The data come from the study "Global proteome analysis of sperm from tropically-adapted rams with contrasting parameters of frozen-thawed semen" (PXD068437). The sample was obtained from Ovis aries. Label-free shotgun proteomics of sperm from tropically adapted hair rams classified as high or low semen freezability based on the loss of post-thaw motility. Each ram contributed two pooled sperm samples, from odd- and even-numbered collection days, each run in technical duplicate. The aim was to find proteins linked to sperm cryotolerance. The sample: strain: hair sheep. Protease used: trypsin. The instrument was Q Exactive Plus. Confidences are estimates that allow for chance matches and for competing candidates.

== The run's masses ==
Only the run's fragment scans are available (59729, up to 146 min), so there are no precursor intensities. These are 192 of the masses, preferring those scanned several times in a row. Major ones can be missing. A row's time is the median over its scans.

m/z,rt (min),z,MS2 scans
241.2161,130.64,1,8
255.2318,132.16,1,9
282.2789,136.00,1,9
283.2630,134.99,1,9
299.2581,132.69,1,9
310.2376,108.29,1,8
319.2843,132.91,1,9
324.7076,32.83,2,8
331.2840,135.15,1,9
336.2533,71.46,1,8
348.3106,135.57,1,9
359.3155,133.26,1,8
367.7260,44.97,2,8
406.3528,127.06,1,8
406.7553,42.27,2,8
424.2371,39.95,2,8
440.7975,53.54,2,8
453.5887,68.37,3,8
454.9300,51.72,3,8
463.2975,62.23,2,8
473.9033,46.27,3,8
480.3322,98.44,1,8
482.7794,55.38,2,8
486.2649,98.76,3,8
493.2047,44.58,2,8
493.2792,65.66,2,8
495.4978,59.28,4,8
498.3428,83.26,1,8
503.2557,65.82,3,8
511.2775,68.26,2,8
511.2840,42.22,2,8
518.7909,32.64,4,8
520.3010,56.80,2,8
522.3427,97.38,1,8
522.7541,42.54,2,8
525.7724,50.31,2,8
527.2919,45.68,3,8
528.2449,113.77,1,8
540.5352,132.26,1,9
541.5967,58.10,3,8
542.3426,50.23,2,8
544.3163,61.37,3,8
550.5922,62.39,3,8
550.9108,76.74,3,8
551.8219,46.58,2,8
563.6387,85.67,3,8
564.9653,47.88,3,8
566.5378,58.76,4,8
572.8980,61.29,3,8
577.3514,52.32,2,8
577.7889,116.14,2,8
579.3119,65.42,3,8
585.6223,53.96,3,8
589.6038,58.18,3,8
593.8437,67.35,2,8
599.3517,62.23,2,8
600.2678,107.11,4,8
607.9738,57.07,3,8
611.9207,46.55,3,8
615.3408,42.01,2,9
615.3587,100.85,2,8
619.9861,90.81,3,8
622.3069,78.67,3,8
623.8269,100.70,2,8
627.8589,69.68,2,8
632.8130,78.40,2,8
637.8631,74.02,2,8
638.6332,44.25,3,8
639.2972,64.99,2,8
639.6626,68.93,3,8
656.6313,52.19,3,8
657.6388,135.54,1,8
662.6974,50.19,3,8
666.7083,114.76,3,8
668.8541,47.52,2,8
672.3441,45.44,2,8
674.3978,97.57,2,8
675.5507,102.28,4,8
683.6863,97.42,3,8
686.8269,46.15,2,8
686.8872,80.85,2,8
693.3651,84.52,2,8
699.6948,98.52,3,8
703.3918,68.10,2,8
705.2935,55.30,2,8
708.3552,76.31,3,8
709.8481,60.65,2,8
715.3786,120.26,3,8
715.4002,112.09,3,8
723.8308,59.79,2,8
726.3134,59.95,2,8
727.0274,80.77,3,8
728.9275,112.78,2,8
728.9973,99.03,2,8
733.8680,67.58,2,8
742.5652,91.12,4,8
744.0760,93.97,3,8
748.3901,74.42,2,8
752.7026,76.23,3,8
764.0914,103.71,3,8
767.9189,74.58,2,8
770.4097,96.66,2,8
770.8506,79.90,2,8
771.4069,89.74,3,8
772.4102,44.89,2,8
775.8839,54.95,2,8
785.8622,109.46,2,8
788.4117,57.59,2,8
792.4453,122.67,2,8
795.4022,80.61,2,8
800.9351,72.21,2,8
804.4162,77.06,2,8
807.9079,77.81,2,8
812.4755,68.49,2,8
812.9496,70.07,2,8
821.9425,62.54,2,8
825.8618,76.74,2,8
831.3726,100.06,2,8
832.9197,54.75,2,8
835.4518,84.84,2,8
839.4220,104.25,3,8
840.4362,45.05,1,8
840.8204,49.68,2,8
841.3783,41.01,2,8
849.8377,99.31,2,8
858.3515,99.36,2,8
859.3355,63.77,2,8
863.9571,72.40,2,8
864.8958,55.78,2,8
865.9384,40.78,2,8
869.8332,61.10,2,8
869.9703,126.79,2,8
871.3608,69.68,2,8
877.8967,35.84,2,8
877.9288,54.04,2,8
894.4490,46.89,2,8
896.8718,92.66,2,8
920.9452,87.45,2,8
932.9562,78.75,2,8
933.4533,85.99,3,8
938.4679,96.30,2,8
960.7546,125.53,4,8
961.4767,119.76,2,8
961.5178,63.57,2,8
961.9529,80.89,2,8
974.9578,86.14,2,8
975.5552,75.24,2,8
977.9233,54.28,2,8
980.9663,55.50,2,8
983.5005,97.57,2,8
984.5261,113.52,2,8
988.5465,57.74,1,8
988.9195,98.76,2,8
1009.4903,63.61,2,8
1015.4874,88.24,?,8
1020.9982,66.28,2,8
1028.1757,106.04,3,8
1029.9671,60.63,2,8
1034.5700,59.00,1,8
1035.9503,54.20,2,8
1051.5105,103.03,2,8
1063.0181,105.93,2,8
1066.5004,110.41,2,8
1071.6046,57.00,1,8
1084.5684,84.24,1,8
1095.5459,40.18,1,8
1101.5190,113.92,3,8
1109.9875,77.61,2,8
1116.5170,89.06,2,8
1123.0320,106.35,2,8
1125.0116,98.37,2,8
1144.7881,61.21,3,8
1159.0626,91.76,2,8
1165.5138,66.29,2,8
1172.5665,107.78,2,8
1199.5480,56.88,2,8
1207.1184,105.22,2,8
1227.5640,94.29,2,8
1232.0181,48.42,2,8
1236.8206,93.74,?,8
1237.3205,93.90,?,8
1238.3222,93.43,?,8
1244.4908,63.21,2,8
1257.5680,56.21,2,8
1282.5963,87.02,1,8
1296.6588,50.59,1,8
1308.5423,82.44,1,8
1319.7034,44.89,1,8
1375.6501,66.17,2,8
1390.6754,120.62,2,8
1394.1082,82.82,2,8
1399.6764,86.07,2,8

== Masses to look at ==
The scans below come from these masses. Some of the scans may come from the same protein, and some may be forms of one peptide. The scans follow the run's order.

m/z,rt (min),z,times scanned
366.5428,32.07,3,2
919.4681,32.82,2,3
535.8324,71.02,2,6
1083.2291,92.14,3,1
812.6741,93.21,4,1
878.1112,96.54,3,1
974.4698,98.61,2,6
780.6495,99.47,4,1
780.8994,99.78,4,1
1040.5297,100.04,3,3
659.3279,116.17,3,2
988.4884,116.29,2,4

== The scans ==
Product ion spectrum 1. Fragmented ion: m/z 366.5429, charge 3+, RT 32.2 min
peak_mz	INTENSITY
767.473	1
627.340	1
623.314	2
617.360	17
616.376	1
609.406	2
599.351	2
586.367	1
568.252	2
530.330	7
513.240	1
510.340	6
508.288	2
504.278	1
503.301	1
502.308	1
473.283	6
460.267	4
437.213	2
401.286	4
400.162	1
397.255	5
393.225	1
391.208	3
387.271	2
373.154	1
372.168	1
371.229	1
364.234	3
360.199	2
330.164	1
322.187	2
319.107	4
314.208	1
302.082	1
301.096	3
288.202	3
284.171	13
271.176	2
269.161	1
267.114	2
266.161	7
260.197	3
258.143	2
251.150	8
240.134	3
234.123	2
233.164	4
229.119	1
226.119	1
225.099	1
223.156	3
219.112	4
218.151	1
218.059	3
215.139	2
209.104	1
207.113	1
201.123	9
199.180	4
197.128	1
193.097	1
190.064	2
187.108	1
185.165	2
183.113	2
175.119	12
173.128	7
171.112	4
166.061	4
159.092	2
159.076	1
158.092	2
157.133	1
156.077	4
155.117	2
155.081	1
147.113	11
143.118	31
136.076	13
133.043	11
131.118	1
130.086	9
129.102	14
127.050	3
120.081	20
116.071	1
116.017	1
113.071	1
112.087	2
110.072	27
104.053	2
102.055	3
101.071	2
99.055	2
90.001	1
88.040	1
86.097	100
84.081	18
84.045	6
Potential peptides:
#1 GLC(+57.02)GTVLIHK (confident)
Peak assignments:
immonium K-NH3	84.081
immonium L/I	86.097
immonium H	110.072
y1-H2O	129.102
y1-NH3	130.086
immonium C(cam)	133.043
a2	143.118
y1	147.113
int. GT	159.076
b2	171.112
int. TV-CO	173.128
int. TV-H2O	183.113
int. C(+57.02)G-CO	190.064
int. TV	201.123
int. C(+57.02)G	218.059
int. IH-CO	223.156
int. GTV-H2O	240.134
int. IH	251.150
int. GTV	258.143
y2-H2O	266.161
y2	284.171
int. C(+57.02)GT-H2O	301.096
int. TVL	314.208
int. C(+57.02)GT	319.107
int. LIH	364.234
int. GTVL	371.229
y3	397.255
y4	510.340
y5	609.406
y7	767.473

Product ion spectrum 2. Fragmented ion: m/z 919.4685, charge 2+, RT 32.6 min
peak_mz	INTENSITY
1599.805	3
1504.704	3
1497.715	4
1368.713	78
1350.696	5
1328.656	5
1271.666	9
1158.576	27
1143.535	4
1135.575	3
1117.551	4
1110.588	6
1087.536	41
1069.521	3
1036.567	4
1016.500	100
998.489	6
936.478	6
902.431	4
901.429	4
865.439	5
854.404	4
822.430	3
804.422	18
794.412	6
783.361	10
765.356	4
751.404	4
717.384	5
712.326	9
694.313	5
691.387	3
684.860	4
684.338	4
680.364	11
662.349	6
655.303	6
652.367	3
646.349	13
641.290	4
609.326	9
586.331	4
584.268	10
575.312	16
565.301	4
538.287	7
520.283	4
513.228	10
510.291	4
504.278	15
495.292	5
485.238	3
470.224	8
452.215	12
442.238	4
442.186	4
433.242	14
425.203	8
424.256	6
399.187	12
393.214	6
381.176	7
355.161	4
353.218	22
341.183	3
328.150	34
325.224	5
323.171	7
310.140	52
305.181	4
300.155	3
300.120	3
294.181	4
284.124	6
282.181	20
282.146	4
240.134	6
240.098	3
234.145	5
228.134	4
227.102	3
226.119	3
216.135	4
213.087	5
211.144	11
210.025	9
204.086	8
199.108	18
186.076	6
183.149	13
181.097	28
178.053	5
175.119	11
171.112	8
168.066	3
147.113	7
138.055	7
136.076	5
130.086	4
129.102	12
Potential peptides:
#1 AAPTEPLAAPDSAAAAGAASK (confident)
Peak assignments:
y1-H2O	129.102
y1-NH3	130.086
y1	147.113
int. PT-CO	171.112
int. PT-H2O	181.097
int. PL-CO	183.149
int. PT	199.108
int. PL	211.144
int. PD	213.087
y2-H2O	216.135
int. EP	227.102
y2	234.145
b3	240.134
int. PLA	282.181
int. APD	284.124
int. PDS	300.120
y3	305.181
int. PTE-H2O	310.140
b4-H2O	323.171
int. PTE	328.150
b4	341.183
int. PLAA	353.218
int. AAPD	355.161
int. APTE	399.187
int. PTEP	425.203
y5	433.242
b5-H2O	452.215
b5	470.224
y6	504.278
int. PDSAAA	513.228
int. PTEPL	538.287
int. PLAAPD	565.301
y7	575.312
int. PTEPLA	609.326
y8	646.349
a7	652.367
b7-H2O	662.349
b7	680.364
y16++	684.860
y9	717.384
b8	751.404
y10	804.422
b9	822.430
y11-H2O	901.429
y11-NH3	902.431
y12-H2O	998.489
y12	1016.500
y13-H2O	1069.521
y13	1087.536
y14	1158.576
y15	1271.666
y16-H2O	1350.696
y16	1368.713

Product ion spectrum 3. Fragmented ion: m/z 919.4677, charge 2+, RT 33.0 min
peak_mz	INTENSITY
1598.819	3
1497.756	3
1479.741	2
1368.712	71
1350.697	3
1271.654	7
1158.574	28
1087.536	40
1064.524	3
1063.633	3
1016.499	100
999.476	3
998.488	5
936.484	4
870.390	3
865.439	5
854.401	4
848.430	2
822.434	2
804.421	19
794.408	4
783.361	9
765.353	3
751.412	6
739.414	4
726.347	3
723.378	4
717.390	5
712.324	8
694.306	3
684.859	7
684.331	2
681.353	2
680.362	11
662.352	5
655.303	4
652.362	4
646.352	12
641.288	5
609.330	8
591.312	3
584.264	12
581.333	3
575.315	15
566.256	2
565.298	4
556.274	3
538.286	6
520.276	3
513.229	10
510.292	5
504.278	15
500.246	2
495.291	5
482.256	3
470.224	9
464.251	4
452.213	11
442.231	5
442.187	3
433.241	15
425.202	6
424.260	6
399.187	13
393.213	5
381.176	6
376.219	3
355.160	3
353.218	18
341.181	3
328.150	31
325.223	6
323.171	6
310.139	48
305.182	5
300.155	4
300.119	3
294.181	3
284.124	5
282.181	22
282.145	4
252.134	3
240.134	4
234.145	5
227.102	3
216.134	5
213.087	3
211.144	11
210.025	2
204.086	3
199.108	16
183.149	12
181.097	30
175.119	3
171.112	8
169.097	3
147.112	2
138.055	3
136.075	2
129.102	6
The same precursor as scan 2 and at about the same time. Recurring here: that scan's y9, y10, y12, y13, y14, y15, y16 and y16++.
Potential peptides:
#1 AAPTEPLAAPDSAAAAGAASK (confident)
Peak assignments:
y1-H2O	129.102
y1	147.112
int. AP	169.097
int. PT-CO	171.112
int. PT-H2O	181.097
int. PL-CO	183.149
int. PT	199.108
int. PL	211.144
int. PD	213.087
y2-H2O	216.134
int. EP	227.102
y2	234.145
b3	240.134
int. PLA	282.181
int. APD	284.124
int. PDS	300.119
y3	305.182
int. PTE-H2O	310.139
b4-H2O	323.171
int. PTE	328.150
b4	341.181
int. PLAA	353.218
int. AAPD	355.160
y4	376.219
int. APTE	399.187
int. PTEP	425.202
y5	433.241
a5	442.231
b5-H2O	452.213
b5	470.224
y12-NH3++	500.246
y6	504.278
int. PDSAAA	513.229
int. PTEPL	538.286
int. PLAAPD	565.298
y7	575.315
y8	646.352
a7	652.362
b7-H2O	662.352
b7	680.362
y16++	684.859
y9	717.390
y10	804.421
b9	822.434
y19++	848.430
y12-H2O	998.488
y12-NH3	999.476
y12	1016.499
y13	1087.536
y14	1158.574
y15	1271.654
y16-H2O	1350.697
y16	1368.712
y17-H2O	1479.741
y17	1497.756

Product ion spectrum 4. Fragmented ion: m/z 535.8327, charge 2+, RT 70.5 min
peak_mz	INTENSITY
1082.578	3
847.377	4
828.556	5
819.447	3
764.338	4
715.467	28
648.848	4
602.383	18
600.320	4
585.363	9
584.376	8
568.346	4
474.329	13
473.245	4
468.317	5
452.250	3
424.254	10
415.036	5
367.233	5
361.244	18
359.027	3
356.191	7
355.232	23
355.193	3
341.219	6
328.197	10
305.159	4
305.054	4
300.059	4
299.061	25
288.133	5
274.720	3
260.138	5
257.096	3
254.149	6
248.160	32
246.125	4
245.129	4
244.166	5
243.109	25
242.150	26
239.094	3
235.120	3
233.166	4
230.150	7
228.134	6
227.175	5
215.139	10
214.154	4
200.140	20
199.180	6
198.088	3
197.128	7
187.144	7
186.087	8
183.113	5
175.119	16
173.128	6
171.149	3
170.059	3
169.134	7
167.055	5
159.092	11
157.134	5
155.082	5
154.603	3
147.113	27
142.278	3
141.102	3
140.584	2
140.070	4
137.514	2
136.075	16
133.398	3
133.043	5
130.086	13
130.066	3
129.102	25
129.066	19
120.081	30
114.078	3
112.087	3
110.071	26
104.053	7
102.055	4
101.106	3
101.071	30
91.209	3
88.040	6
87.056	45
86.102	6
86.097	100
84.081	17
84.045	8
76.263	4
Potential peptides:
#1 GANLLQILTK (confident)
Peak assignments:
immonium Q-NH3	84.045
immonium K-NH3	84.081
immonium L/I	86.097
immonium N	87.056
a2	101.071
immonium K	101.106
b2	129.066
y1-H2O	129.102
y1-NH3	130.086
y1	147.113
y2-H2O	230.150
b3	243.109
y2	248.160
a4	328.197
int. NLL	341.219
int. LLQ	355.232
b4	356.191
y3	361.244
b5-NH3	452.250
int. LLQI	468.317
y4	474.329
y5-H2O	584.376
y5-NH3	585.363
y5	602.383
y6	715.467
y7	828.556

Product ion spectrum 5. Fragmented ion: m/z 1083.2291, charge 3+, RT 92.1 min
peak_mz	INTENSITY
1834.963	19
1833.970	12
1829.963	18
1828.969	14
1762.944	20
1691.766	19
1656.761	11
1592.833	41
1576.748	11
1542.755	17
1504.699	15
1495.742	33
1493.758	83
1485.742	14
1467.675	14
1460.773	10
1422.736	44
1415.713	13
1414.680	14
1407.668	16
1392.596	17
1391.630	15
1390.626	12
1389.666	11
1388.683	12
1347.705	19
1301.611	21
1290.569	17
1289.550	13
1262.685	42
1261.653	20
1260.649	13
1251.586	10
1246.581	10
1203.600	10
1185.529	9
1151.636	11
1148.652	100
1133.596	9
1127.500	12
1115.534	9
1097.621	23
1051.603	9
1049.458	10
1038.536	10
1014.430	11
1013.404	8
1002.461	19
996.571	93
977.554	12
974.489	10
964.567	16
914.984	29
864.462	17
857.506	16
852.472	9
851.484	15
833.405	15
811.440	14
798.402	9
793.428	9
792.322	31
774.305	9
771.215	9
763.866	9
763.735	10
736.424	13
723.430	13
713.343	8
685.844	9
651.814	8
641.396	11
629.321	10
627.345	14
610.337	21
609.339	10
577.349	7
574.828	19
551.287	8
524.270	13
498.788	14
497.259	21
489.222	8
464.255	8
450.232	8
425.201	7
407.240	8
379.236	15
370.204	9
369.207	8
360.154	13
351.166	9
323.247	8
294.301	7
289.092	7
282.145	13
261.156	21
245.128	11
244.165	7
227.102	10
Potential peptides:
#1 KLVNSVAGC(+57.02)ADDALAGLVAC(+57.02)NPSLQLLQGHR (confident)
Peak assignments:
b3-H2O	323.247
y4	497.259
y10++	574.828
y5	610.337
b6	641.396
y6	723.430
y7	851.484
y8	964.567
y9	1051.603
b11	1115.534
y10	1148.652
y11	1262.685
b13	1301.611
y27-NH3++	1388.683
b14	1414.680
y12	1422.736
b15	1485.742
y13	1493.758
b16	1542.755
y14	1592.833
y16	1762.944
y17	1833.970
y17 M+1	1834.963

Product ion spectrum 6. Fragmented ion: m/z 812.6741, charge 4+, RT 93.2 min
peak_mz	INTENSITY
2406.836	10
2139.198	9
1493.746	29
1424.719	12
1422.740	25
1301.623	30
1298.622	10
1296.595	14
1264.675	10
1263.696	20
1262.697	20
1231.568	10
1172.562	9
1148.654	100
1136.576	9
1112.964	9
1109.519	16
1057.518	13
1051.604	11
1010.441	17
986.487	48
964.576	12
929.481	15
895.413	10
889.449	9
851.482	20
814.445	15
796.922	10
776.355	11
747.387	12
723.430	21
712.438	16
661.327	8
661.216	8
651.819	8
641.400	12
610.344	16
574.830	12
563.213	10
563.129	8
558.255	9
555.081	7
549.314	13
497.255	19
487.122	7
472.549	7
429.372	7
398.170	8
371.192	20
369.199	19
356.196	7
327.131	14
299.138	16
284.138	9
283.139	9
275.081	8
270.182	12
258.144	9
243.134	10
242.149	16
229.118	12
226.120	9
The same neutral mass as scan 5, at another charge. Shared peaks include that scan's y6, y7, y8, y9, y10, y10++, y11 and y12.
Potential peptides:
#1 KLVNSVAGC(+57.02)ADDALAGLVAC(+57.02)NPSLQLLQGHR (confident)
Peak assignments:
int. LQ	242.149
int. SVA	258.144
int. GLV	270.182
int. C(+57.02)N	275.081
y3	369.199
int. DALA	371.192
y4	497.255
y10++	574.830
y5	610.344
b6	641.400
b7	712.438
y6	723.430
y13++	747.387
y14++	796.922
y7	851.482
b9	929.481
y8	964.576
y9	1051.604
y10	1148.654
y11	1262.697
y11 M+1	1263.696
b13	1301.623
y12	1422.740

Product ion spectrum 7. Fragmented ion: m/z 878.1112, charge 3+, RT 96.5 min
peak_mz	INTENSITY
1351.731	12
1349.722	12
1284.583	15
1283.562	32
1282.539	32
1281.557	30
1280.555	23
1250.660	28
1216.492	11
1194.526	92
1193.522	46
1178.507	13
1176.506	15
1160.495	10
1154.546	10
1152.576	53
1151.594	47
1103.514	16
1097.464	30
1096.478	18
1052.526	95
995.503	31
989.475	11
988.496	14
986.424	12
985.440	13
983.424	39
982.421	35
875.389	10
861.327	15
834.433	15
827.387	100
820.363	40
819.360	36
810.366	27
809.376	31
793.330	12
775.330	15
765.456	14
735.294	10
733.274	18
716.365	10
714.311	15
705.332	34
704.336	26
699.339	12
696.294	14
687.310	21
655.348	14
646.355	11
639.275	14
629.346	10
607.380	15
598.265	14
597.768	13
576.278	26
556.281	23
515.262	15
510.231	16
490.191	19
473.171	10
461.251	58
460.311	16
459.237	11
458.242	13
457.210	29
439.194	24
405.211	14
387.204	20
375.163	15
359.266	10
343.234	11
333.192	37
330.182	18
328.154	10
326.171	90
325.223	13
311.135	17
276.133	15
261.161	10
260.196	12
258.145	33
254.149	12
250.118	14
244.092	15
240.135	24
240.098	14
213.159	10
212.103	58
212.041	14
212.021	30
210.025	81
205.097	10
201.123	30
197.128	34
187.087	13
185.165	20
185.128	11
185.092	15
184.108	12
Potential peptides:
#1 EQAQAEGIPVEMVVVGDDSAFTVLK (confident)
Peak assignments:
b2-H2O	240.098
y2	260.196
b3-H2O	311.135
int. PVE	326.171
int. MVV	330.182
y3	359.266
b4-H2O	439.194
b4	457.210
y4	460.311
b5-H2O	510.231
int. PVEMV	556.281
y5	607.380
b6-H2O	639.275
int. PVEMVV	655.348
b7-H2O	696.294
b7	714.311
y7	765.456
b8-H2O	809.376
b8-NH3	810.366
b8	827.387
y9	995.503
y10	1052.526
y11	1151.594
y12	1250.660
y13	1349.722

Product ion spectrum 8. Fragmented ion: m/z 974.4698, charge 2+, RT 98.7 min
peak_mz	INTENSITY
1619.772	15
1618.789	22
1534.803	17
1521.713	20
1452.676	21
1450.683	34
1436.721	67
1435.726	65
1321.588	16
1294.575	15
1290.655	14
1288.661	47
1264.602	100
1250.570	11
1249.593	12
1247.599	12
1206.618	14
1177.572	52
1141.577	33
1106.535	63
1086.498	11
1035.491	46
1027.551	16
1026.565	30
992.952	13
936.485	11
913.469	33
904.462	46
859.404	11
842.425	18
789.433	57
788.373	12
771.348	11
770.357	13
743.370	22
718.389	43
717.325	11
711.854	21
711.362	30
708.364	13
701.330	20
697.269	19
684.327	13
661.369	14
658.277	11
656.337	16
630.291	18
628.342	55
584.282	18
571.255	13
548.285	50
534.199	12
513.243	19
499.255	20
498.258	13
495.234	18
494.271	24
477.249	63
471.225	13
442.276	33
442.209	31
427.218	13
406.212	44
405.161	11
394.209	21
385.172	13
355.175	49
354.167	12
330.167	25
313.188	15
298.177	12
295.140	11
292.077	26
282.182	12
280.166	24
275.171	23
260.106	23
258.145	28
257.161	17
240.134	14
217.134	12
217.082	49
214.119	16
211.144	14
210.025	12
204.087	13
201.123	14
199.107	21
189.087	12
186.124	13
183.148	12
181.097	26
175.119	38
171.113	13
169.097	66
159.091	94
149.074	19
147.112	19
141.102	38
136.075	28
Potential peptides:
#1 TDLPAWSAAMDAGLAAMQK (confident)
Peak assignments:
y1	147.112
immonium W	159.091
a2	189.087
b2	217.082
y2-H2O	257.161
y2-NH3	258.145
y2	275.171
int. LPA	282.182
int. AGLA	313.188
b3	330.167
int. PAW	355.175
y3	406.212
b4	427.218
int. PAWS	442.209
y4	477.249
b5	498.258
int. PAWSA	513.243
y5	548.285
int. PAWSAA	584.282
a6	656.337
y6	661.369
b6	684.327
y14-NH3++	717.325
y7	718.389
y8	789.433
y9	904.462
y10	1035.491
y11	1106.535
y12	1177.572
y13	1264.602
y14	1450.683
y15	1521.713
y16	1618.789

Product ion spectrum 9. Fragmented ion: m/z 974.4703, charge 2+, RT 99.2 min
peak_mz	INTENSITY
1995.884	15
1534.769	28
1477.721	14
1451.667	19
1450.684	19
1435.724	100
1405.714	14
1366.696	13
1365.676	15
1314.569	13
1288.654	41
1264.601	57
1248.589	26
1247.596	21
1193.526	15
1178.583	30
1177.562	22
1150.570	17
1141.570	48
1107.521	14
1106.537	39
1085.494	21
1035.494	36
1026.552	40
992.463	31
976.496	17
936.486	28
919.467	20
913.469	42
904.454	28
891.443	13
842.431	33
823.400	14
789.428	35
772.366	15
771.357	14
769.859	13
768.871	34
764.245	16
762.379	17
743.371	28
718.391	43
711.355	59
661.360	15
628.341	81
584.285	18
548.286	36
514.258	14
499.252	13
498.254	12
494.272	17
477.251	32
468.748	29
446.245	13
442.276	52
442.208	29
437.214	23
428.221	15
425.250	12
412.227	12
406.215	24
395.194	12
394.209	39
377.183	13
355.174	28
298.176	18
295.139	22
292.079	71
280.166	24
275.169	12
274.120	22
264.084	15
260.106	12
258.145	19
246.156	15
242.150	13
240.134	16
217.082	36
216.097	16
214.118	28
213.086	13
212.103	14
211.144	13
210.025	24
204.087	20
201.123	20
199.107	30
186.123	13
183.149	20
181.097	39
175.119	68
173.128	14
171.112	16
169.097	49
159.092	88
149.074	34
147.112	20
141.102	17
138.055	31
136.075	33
Same precursor as scan 8 and at about the same time. The peaks in common include that scan's y7, y8, y9, y10, y11, y12, y13 and y14.
Potential peptides:
#1 TDLPAWSAAMDAGLAAMQK (confident)
Peak assignments:
y1	147.112
immonium W	159.092
b2	217.082
int. AGL	242.150
y2-NH3	258.145
int. AAM	274.120
y2	275.169
int. PAW	355.174
y3	406.215
int. PAWS	442.208
y4	477.251
b5	498.254
y5	548.286
int. PAWSAA	584.285
y6	661.360
y7	718.391
a7	743.371
b7	771.357
y8	789.428
y9	904.454
y10	1035.494
y11	1106.537
y12	1177.562
y13-NH3	1247.596
y13-NH3 M+1	1248.589
y13	1264.601
y14	1450.684

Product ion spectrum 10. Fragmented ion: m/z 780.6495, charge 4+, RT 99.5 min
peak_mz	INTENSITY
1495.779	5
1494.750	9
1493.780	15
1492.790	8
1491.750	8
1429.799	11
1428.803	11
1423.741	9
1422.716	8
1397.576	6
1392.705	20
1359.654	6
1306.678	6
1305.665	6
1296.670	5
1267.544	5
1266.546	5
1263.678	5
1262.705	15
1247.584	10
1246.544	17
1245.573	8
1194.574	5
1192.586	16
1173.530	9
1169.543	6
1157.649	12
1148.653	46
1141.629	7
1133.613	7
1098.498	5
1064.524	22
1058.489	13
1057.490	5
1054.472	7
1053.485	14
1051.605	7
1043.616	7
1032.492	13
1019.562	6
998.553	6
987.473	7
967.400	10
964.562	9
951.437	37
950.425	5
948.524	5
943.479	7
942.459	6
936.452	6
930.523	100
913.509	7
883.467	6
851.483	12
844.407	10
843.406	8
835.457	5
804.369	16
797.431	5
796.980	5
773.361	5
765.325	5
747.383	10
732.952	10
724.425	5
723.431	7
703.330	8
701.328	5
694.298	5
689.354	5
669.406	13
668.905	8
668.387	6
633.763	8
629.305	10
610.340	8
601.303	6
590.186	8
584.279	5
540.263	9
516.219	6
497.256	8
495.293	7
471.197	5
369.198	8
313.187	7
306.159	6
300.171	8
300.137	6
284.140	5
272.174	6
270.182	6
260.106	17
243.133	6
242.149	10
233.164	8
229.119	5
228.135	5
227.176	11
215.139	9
Relative to scan 5, this peptide measures about 128.10 Da lighter. The peaks in common include that scan's y6, y7, y8, y9, y10, y11, y12 and y13. Shifted by that mass: that scan's b13 to 1173.530 (b12 here).
Potential peptides:
#1 LVNSVAGC(+57.02)ADDALAGLVAC(+57.02)NPSLQLLQGHR (probable)
Peak assignments:
y3	369.198
b5-H2O	495.293
y4	497.256
y5	610.340
y6	723.431
y13++	747.383
y7	851.483
y8	964.562
b10	987.473
y9	1051.605
y10	1148.653
b12	1173.530
y11	1262.705
y12	1422.716
y13	1493.780
y29-H2O++	1494.750

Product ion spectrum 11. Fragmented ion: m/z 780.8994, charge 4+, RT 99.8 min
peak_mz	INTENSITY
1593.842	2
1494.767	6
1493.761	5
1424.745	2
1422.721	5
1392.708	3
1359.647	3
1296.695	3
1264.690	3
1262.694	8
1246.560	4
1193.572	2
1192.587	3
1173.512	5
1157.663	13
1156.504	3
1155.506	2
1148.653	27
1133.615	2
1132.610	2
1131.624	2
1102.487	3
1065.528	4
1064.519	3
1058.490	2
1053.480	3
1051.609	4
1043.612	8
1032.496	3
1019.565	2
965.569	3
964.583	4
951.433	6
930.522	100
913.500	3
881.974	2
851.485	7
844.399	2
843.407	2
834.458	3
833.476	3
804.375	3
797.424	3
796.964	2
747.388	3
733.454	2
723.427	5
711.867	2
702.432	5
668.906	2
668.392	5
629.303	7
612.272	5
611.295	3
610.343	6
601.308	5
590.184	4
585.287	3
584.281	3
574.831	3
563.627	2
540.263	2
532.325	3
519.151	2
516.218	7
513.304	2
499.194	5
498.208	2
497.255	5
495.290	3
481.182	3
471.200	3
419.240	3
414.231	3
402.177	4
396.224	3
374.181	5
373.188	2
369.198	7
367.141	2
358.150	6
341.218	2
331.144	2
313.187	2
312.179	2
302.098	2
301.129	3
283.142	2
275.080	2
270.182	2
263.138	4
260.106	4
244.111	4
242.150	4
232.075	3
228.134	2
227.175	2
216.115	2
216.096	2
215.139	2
Potential peptides:
#1 LVNSVAGC(+57.02)ADDALAGLVAC(+57.02)NPSLQLLQGHR at M+1 (confident)
Peak assignments:
int. VAG	228.134
int. LAG	242.150
int. GLV	270.182
int. ADD	302.098
y2	312.179
int. ALAG	313.187
int. VAC(+57.02)	331.144
int. AGLV	341.218
y3	369.198
b4-H2O	396.224
b4	414.231
b5-H2O	495.290
y4	497.255
b5	513.304
y10++	574.831
y5	610.343
y12++	711.867
y6	723.427
y13++	747.388
y7-NH3	834.458
y7	851.485
y16++	881.974
y8	964.583
y9	1051.609
b11	1102.487
y10-NH3	1131.624
y10	1148.653
b12-H2O	1155.506
b12-NH3	1156.504
b12	1173.512
y11	1262.694
y12	1422.721
y13	1493.761
y13 M+1	1494.767

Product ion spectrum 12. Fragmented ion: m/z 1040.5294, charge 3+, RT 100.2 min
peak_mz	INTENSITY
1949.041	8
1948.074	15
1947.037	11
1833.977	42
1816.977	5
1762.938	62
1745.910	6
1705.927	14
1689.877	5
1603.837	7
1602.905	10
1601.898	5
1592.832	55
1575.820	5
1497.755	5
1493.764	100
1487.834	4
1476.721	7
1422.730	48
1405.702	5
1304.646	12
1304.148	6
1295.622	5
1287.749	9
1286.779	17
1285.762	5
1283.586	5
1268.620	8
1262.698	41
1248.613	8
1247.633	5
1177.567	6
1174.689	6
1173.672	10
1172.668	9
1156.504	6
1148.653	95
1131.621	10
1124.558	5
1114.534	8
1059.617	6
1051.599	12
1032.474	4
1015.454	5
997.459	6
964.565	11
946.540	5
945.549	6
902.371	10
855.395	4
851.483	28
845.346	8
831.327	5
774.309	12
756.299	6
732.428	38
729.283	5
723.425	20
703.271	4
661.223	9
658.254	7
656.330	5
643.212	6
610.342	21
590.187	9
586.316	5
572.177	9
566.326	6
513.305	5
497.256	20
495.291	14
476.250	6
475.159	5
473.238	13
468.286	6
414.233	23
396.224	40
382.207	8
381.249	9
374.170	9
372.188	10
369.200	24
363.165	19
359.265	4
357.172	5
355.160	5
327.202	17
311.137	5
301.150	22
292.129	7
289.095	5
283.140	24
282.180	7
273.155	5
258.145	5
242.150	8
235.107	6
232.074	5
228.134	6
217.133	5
The same neutral mass as scan 10, in a different charge state. Shared peaks include scan 10's y6, y7, y8, y9, y10, y11, y12 and y13.
Potential peptides:
#1 LVNSVAGC(+57.02)ADDALAGLVAC(+57.02)NPSLQLLQGHR (confident)
Peak assignments:
int. VAG	228.134
int. C(+57.02)A	232.074
int. LQ	242.150
int. SVA	258.145
int. VNS-H2O	283.140
int. AGC(+57.02)	289.095
int. VNS	301.150
b3	327.202
y3	369.200
int. NSVA	372.188
b4-H2O	396.224
b4	414.233
b5-H2O	495.291
y4	497.256
b5	513.305
b6-H2O	566.326
y5	610.342
y6	723.425
y7	851.483
b9-NH3	855.395
y8	964.565
y9	1051.599
y10-NH3	1131.621
y10	1148.653
b12-NH3	1156.504
y11	1262.698
y24++	1268.620
y25-NH3++	1295.622
y25++	1304.148
y25++ M+1	1304.646
y12-NH3	1405.702
y12	1422.730
y13-NH3	1476.721
y13	1493.764
y14-NH3	1575.820
y14	1592.832
y15	1705.927
y16-NH3	1745.910
y16	1762.938
y17	1833.977
y18	1947.037

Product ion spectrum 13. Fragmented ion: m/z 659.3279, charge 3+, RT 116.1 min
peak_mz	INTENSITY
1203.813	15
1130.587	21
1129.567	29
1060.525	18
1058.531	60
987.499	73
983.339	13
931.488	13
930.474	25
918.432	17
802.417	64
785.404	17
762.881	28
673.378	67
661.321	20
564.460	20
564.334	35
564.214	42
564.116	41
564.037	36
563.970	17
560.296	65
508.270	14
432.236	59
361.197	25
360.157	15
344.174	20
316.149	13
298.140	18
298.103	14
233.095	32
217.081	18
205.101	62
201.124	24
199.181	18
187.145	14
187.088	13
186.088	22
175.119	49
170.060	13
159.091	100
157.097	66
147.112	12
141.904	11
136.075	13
Potential peptides:
#1 TMLDSLWAAGQELQAWR (confident)
Peak assignments:
immonium W	159.091
y1	175.119
int. GQ	186.088
int. SL	201.124
a2	205.101
b2	233.095
int. LDS-H2O	298.140
int. LDS	316.149
y2-NH3	344.174
int. MLD	360.157
y2	361.197
y3	432.236
y4	560.296
b6	661.321
y5	673.378
y6-NH3	785.404
y6	802.417
b8	918.432
y7	930.474
y8	987.499
y9	1058.531
y10	1129.567

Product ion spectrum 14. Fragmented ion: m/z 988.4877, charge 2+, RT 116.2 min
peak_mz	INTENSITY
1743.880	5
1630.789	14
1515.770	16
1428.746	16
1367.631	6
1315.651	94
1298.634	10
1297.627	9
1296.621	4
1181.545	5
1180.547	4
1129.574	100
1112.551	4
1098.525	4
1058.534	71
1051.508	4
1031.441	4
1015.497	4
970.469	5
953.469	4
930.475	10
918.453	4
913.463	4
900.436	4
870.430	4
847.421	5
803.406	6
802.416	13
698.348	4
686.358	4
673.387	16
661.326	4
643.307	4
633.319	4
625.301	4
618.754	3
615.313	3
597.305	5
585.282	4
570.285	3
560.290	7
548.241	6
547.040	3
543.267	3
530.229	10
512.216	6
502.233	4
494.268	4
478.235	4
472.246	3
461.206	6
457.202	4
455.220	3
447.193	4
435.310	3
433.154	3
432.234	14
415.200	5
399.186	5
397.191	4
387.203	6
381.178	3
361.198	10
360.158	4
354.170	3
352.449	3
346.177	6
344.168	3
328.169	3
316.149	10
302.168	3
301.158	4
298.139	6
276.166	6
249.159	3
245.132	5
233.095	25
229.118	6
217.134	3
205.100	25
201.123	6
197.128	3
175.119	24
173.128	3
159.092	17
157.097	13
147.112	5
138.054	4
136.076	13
The same neutral mass as scan 13, at another charge and at about the same time. Recurring here: that scan's y2, y3, y4, y5, y6, y7, y9 and y10.
Potential peptides:
#1 TMLDSLWAAGQELQAWR (confident)
Peak assignments:
immonium W	159.092
int. SL-CO	173.128
y1	175.119
int. SL	201.123
a2	205.100
int. LD	229.118
b2	233.095
int. ML	245.132
int. LDS-H2O	298.139
int. LDS	316.149
b3-H2O	328.169
y2-NH3	344.168
b3	346.177
int. MLD	360.158
y2	361.198
int. SLW	387.203
y3	432.234
int. MLDS	447.193
b4	461.206
b5-H2O	530.229
y4-NH3	543.267
b5	548.241
y4	560.290
b6-H2O	643.307
b6	661.326
y5	673.387
y6	802.416
b8-H2O	900.436
y7-NH3	913.463
y7	930.475
y8-NH3	970.469
y9	1058.534
y10-NH3	1112.551
y10	1129.574
y11-H2O	1297.627
y11-NH3	1298.634
y11	1315.651
y12	1428.746
y13	1515.770
y14	1630.789
y15	1743.880

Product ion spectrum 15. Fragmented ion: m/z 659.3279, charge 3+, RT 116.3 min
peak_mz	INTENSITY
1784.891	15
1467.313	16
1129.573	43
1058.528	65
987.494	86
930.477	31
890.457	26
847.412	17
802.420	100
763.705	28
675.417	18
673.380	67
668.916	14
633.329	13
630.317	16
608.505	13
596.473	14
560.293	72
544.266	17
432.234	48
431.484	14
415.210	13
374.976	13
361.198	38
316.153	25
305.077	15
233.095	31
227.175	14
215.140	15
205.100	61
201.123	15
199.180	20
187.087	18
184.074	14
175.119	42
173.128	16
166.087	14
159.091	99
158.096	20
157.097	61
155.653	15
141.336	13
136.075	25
The same precursor as scan 13 and at about the same time. Recurring here: scan 13's y3, y4, y5, y6, y7, y8, y9 and y10.
Potential peptides:
#1 TMLDSLWAAGQELQAWR (confident)
Peak assignments:
immonium W	159.091
int. SL-CO	173.128
y1	175.119
int. SL	201.123
a2	205.100
b2	233.095
y2	361.198
y3-NH3	415.210
y3	432.234
y14+++	544.266
y4	560.293
y5	673.380
y6	802.420
y7	930.477
y8	987.494
y9	1058.528
y10	1129.573

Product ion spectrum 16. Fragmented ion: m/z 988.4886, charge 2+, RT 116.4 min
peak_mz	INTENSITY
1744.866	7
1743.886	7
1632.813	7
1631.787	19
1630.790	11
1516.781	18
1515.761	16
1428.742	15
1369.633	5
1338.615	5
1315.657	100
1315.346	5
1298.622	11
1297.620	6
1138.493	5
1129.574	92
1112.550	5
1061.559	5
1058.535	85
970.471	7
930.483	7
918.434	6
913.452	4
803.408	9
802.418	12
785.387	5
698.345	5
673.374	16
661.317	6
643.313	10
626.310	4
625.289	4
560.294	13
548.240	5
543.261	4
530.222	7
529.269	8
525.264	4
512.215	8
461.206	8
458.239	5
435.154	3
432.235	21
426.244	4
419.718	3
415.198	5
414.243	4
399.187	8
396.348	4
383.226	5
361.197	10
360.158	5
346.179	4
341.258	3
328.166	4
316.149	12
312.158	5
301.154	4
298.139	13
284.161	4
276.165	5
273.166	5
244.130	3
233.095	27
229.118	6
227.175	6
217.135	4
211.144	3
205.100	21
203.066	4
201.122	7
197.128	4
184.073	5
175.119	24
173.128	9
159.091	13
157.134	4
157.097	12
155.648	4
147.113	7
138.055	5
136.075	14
Same neutral mass as scan 13, at another charge and at about the same time. Shared peaks include that scan's y2, y3, y4, y5, y6, y7, y9 and y10.
Potential peptides:
#1 TMLDSLWAAGQELQAWR (confident)
Peak assignments:
immonium W	159.091
int. SL-CO	173.128
y1	175.119
int. SL	201.122
int. DS	203.066
a2	205.100
int. LD	229.118
b2	233.095
int. LDS-H2O	298.139
int. LDS	316.149
b3-H2O	328.166
b3	346.179
int. MLD	360.158
y2	361.197
y3	432.235
int. SLWA	458.239
b4	461.206
b5-H2O	530.222
y4-NH3	543.261
b5	548.240
y4	560.294
b6-H2O	643.313
b6	661.317
y5	673.374
y6-NH3	785.387
y6	802.418
y7-NH3	913.452
b8	918.434
y7	930.483
y8-NH3	970.471
y9	1058.535
y10-NH3	1112.550
y10	1129.574
y11-H2O	1297.620
y11-NH3	1298.622
y11	1315.657
y12	1428.742
y13	1515.761
y14	1630.790
y14 M+1	1631.787
y15	1743.886

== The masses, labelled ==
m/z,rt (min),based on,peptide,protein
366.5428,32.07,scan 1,GLC(+57.02)GTVLIHK,TKFC
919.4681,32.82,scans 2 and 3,AAPTEPLAAPDSAAAAGAASK,TKFC
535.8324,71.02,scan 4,GANLLQILTK,TKFC
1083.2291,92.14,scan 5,KLVNSVAGC(+57.02)ADDALAGLVAC(+57.02)NPSLQLLQGHR,TKFC
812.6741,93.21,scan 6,KLVNSVAGC(+57.02)ADDALAGLVAC(+57.02)NPSLQLLQGHR,TKFC
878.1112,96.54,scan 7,EQAQAEGIPVEMVVVGDDSAFTVLK,TKFC
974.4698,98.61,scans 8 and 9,TDLPAWSAAMDAGLAAMQK,TKFC
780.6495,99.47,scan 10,LVNSVAGC(+57.02)ADDALAGLVAC(+57.02)NPSLQLLQGHR,TKFC
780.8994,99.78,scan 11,LVNSVAGC(+57.02)ADDALAGLVAC(+57.02)NPSLQLLQGHR at M+1,TKFC
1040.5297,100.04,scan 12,LVNSVAGC(+57.02)ADDALAGLVAC(+57.02)NPSLQLLQGHR,TKFC
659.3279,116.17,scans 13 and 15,TMLDSLWAAGQELQAWR,TKFC
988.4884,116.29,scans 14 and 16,TMLDSLWAAGQELQAWR,TKFC

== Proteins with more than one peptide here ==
- Scans 1, 2, 3, 4, 5, 6, 7, 8, 9, 10, 11, 12, 13, 14, 15 and 16: 8 peptides of Triokinase and FMN cyclase (TKFC, A0AC11BKL8). These scans cover residues 5-35, 123-147, 153-162, 352-372, 466-484, 494-510 and 513-522 of its 578 residues.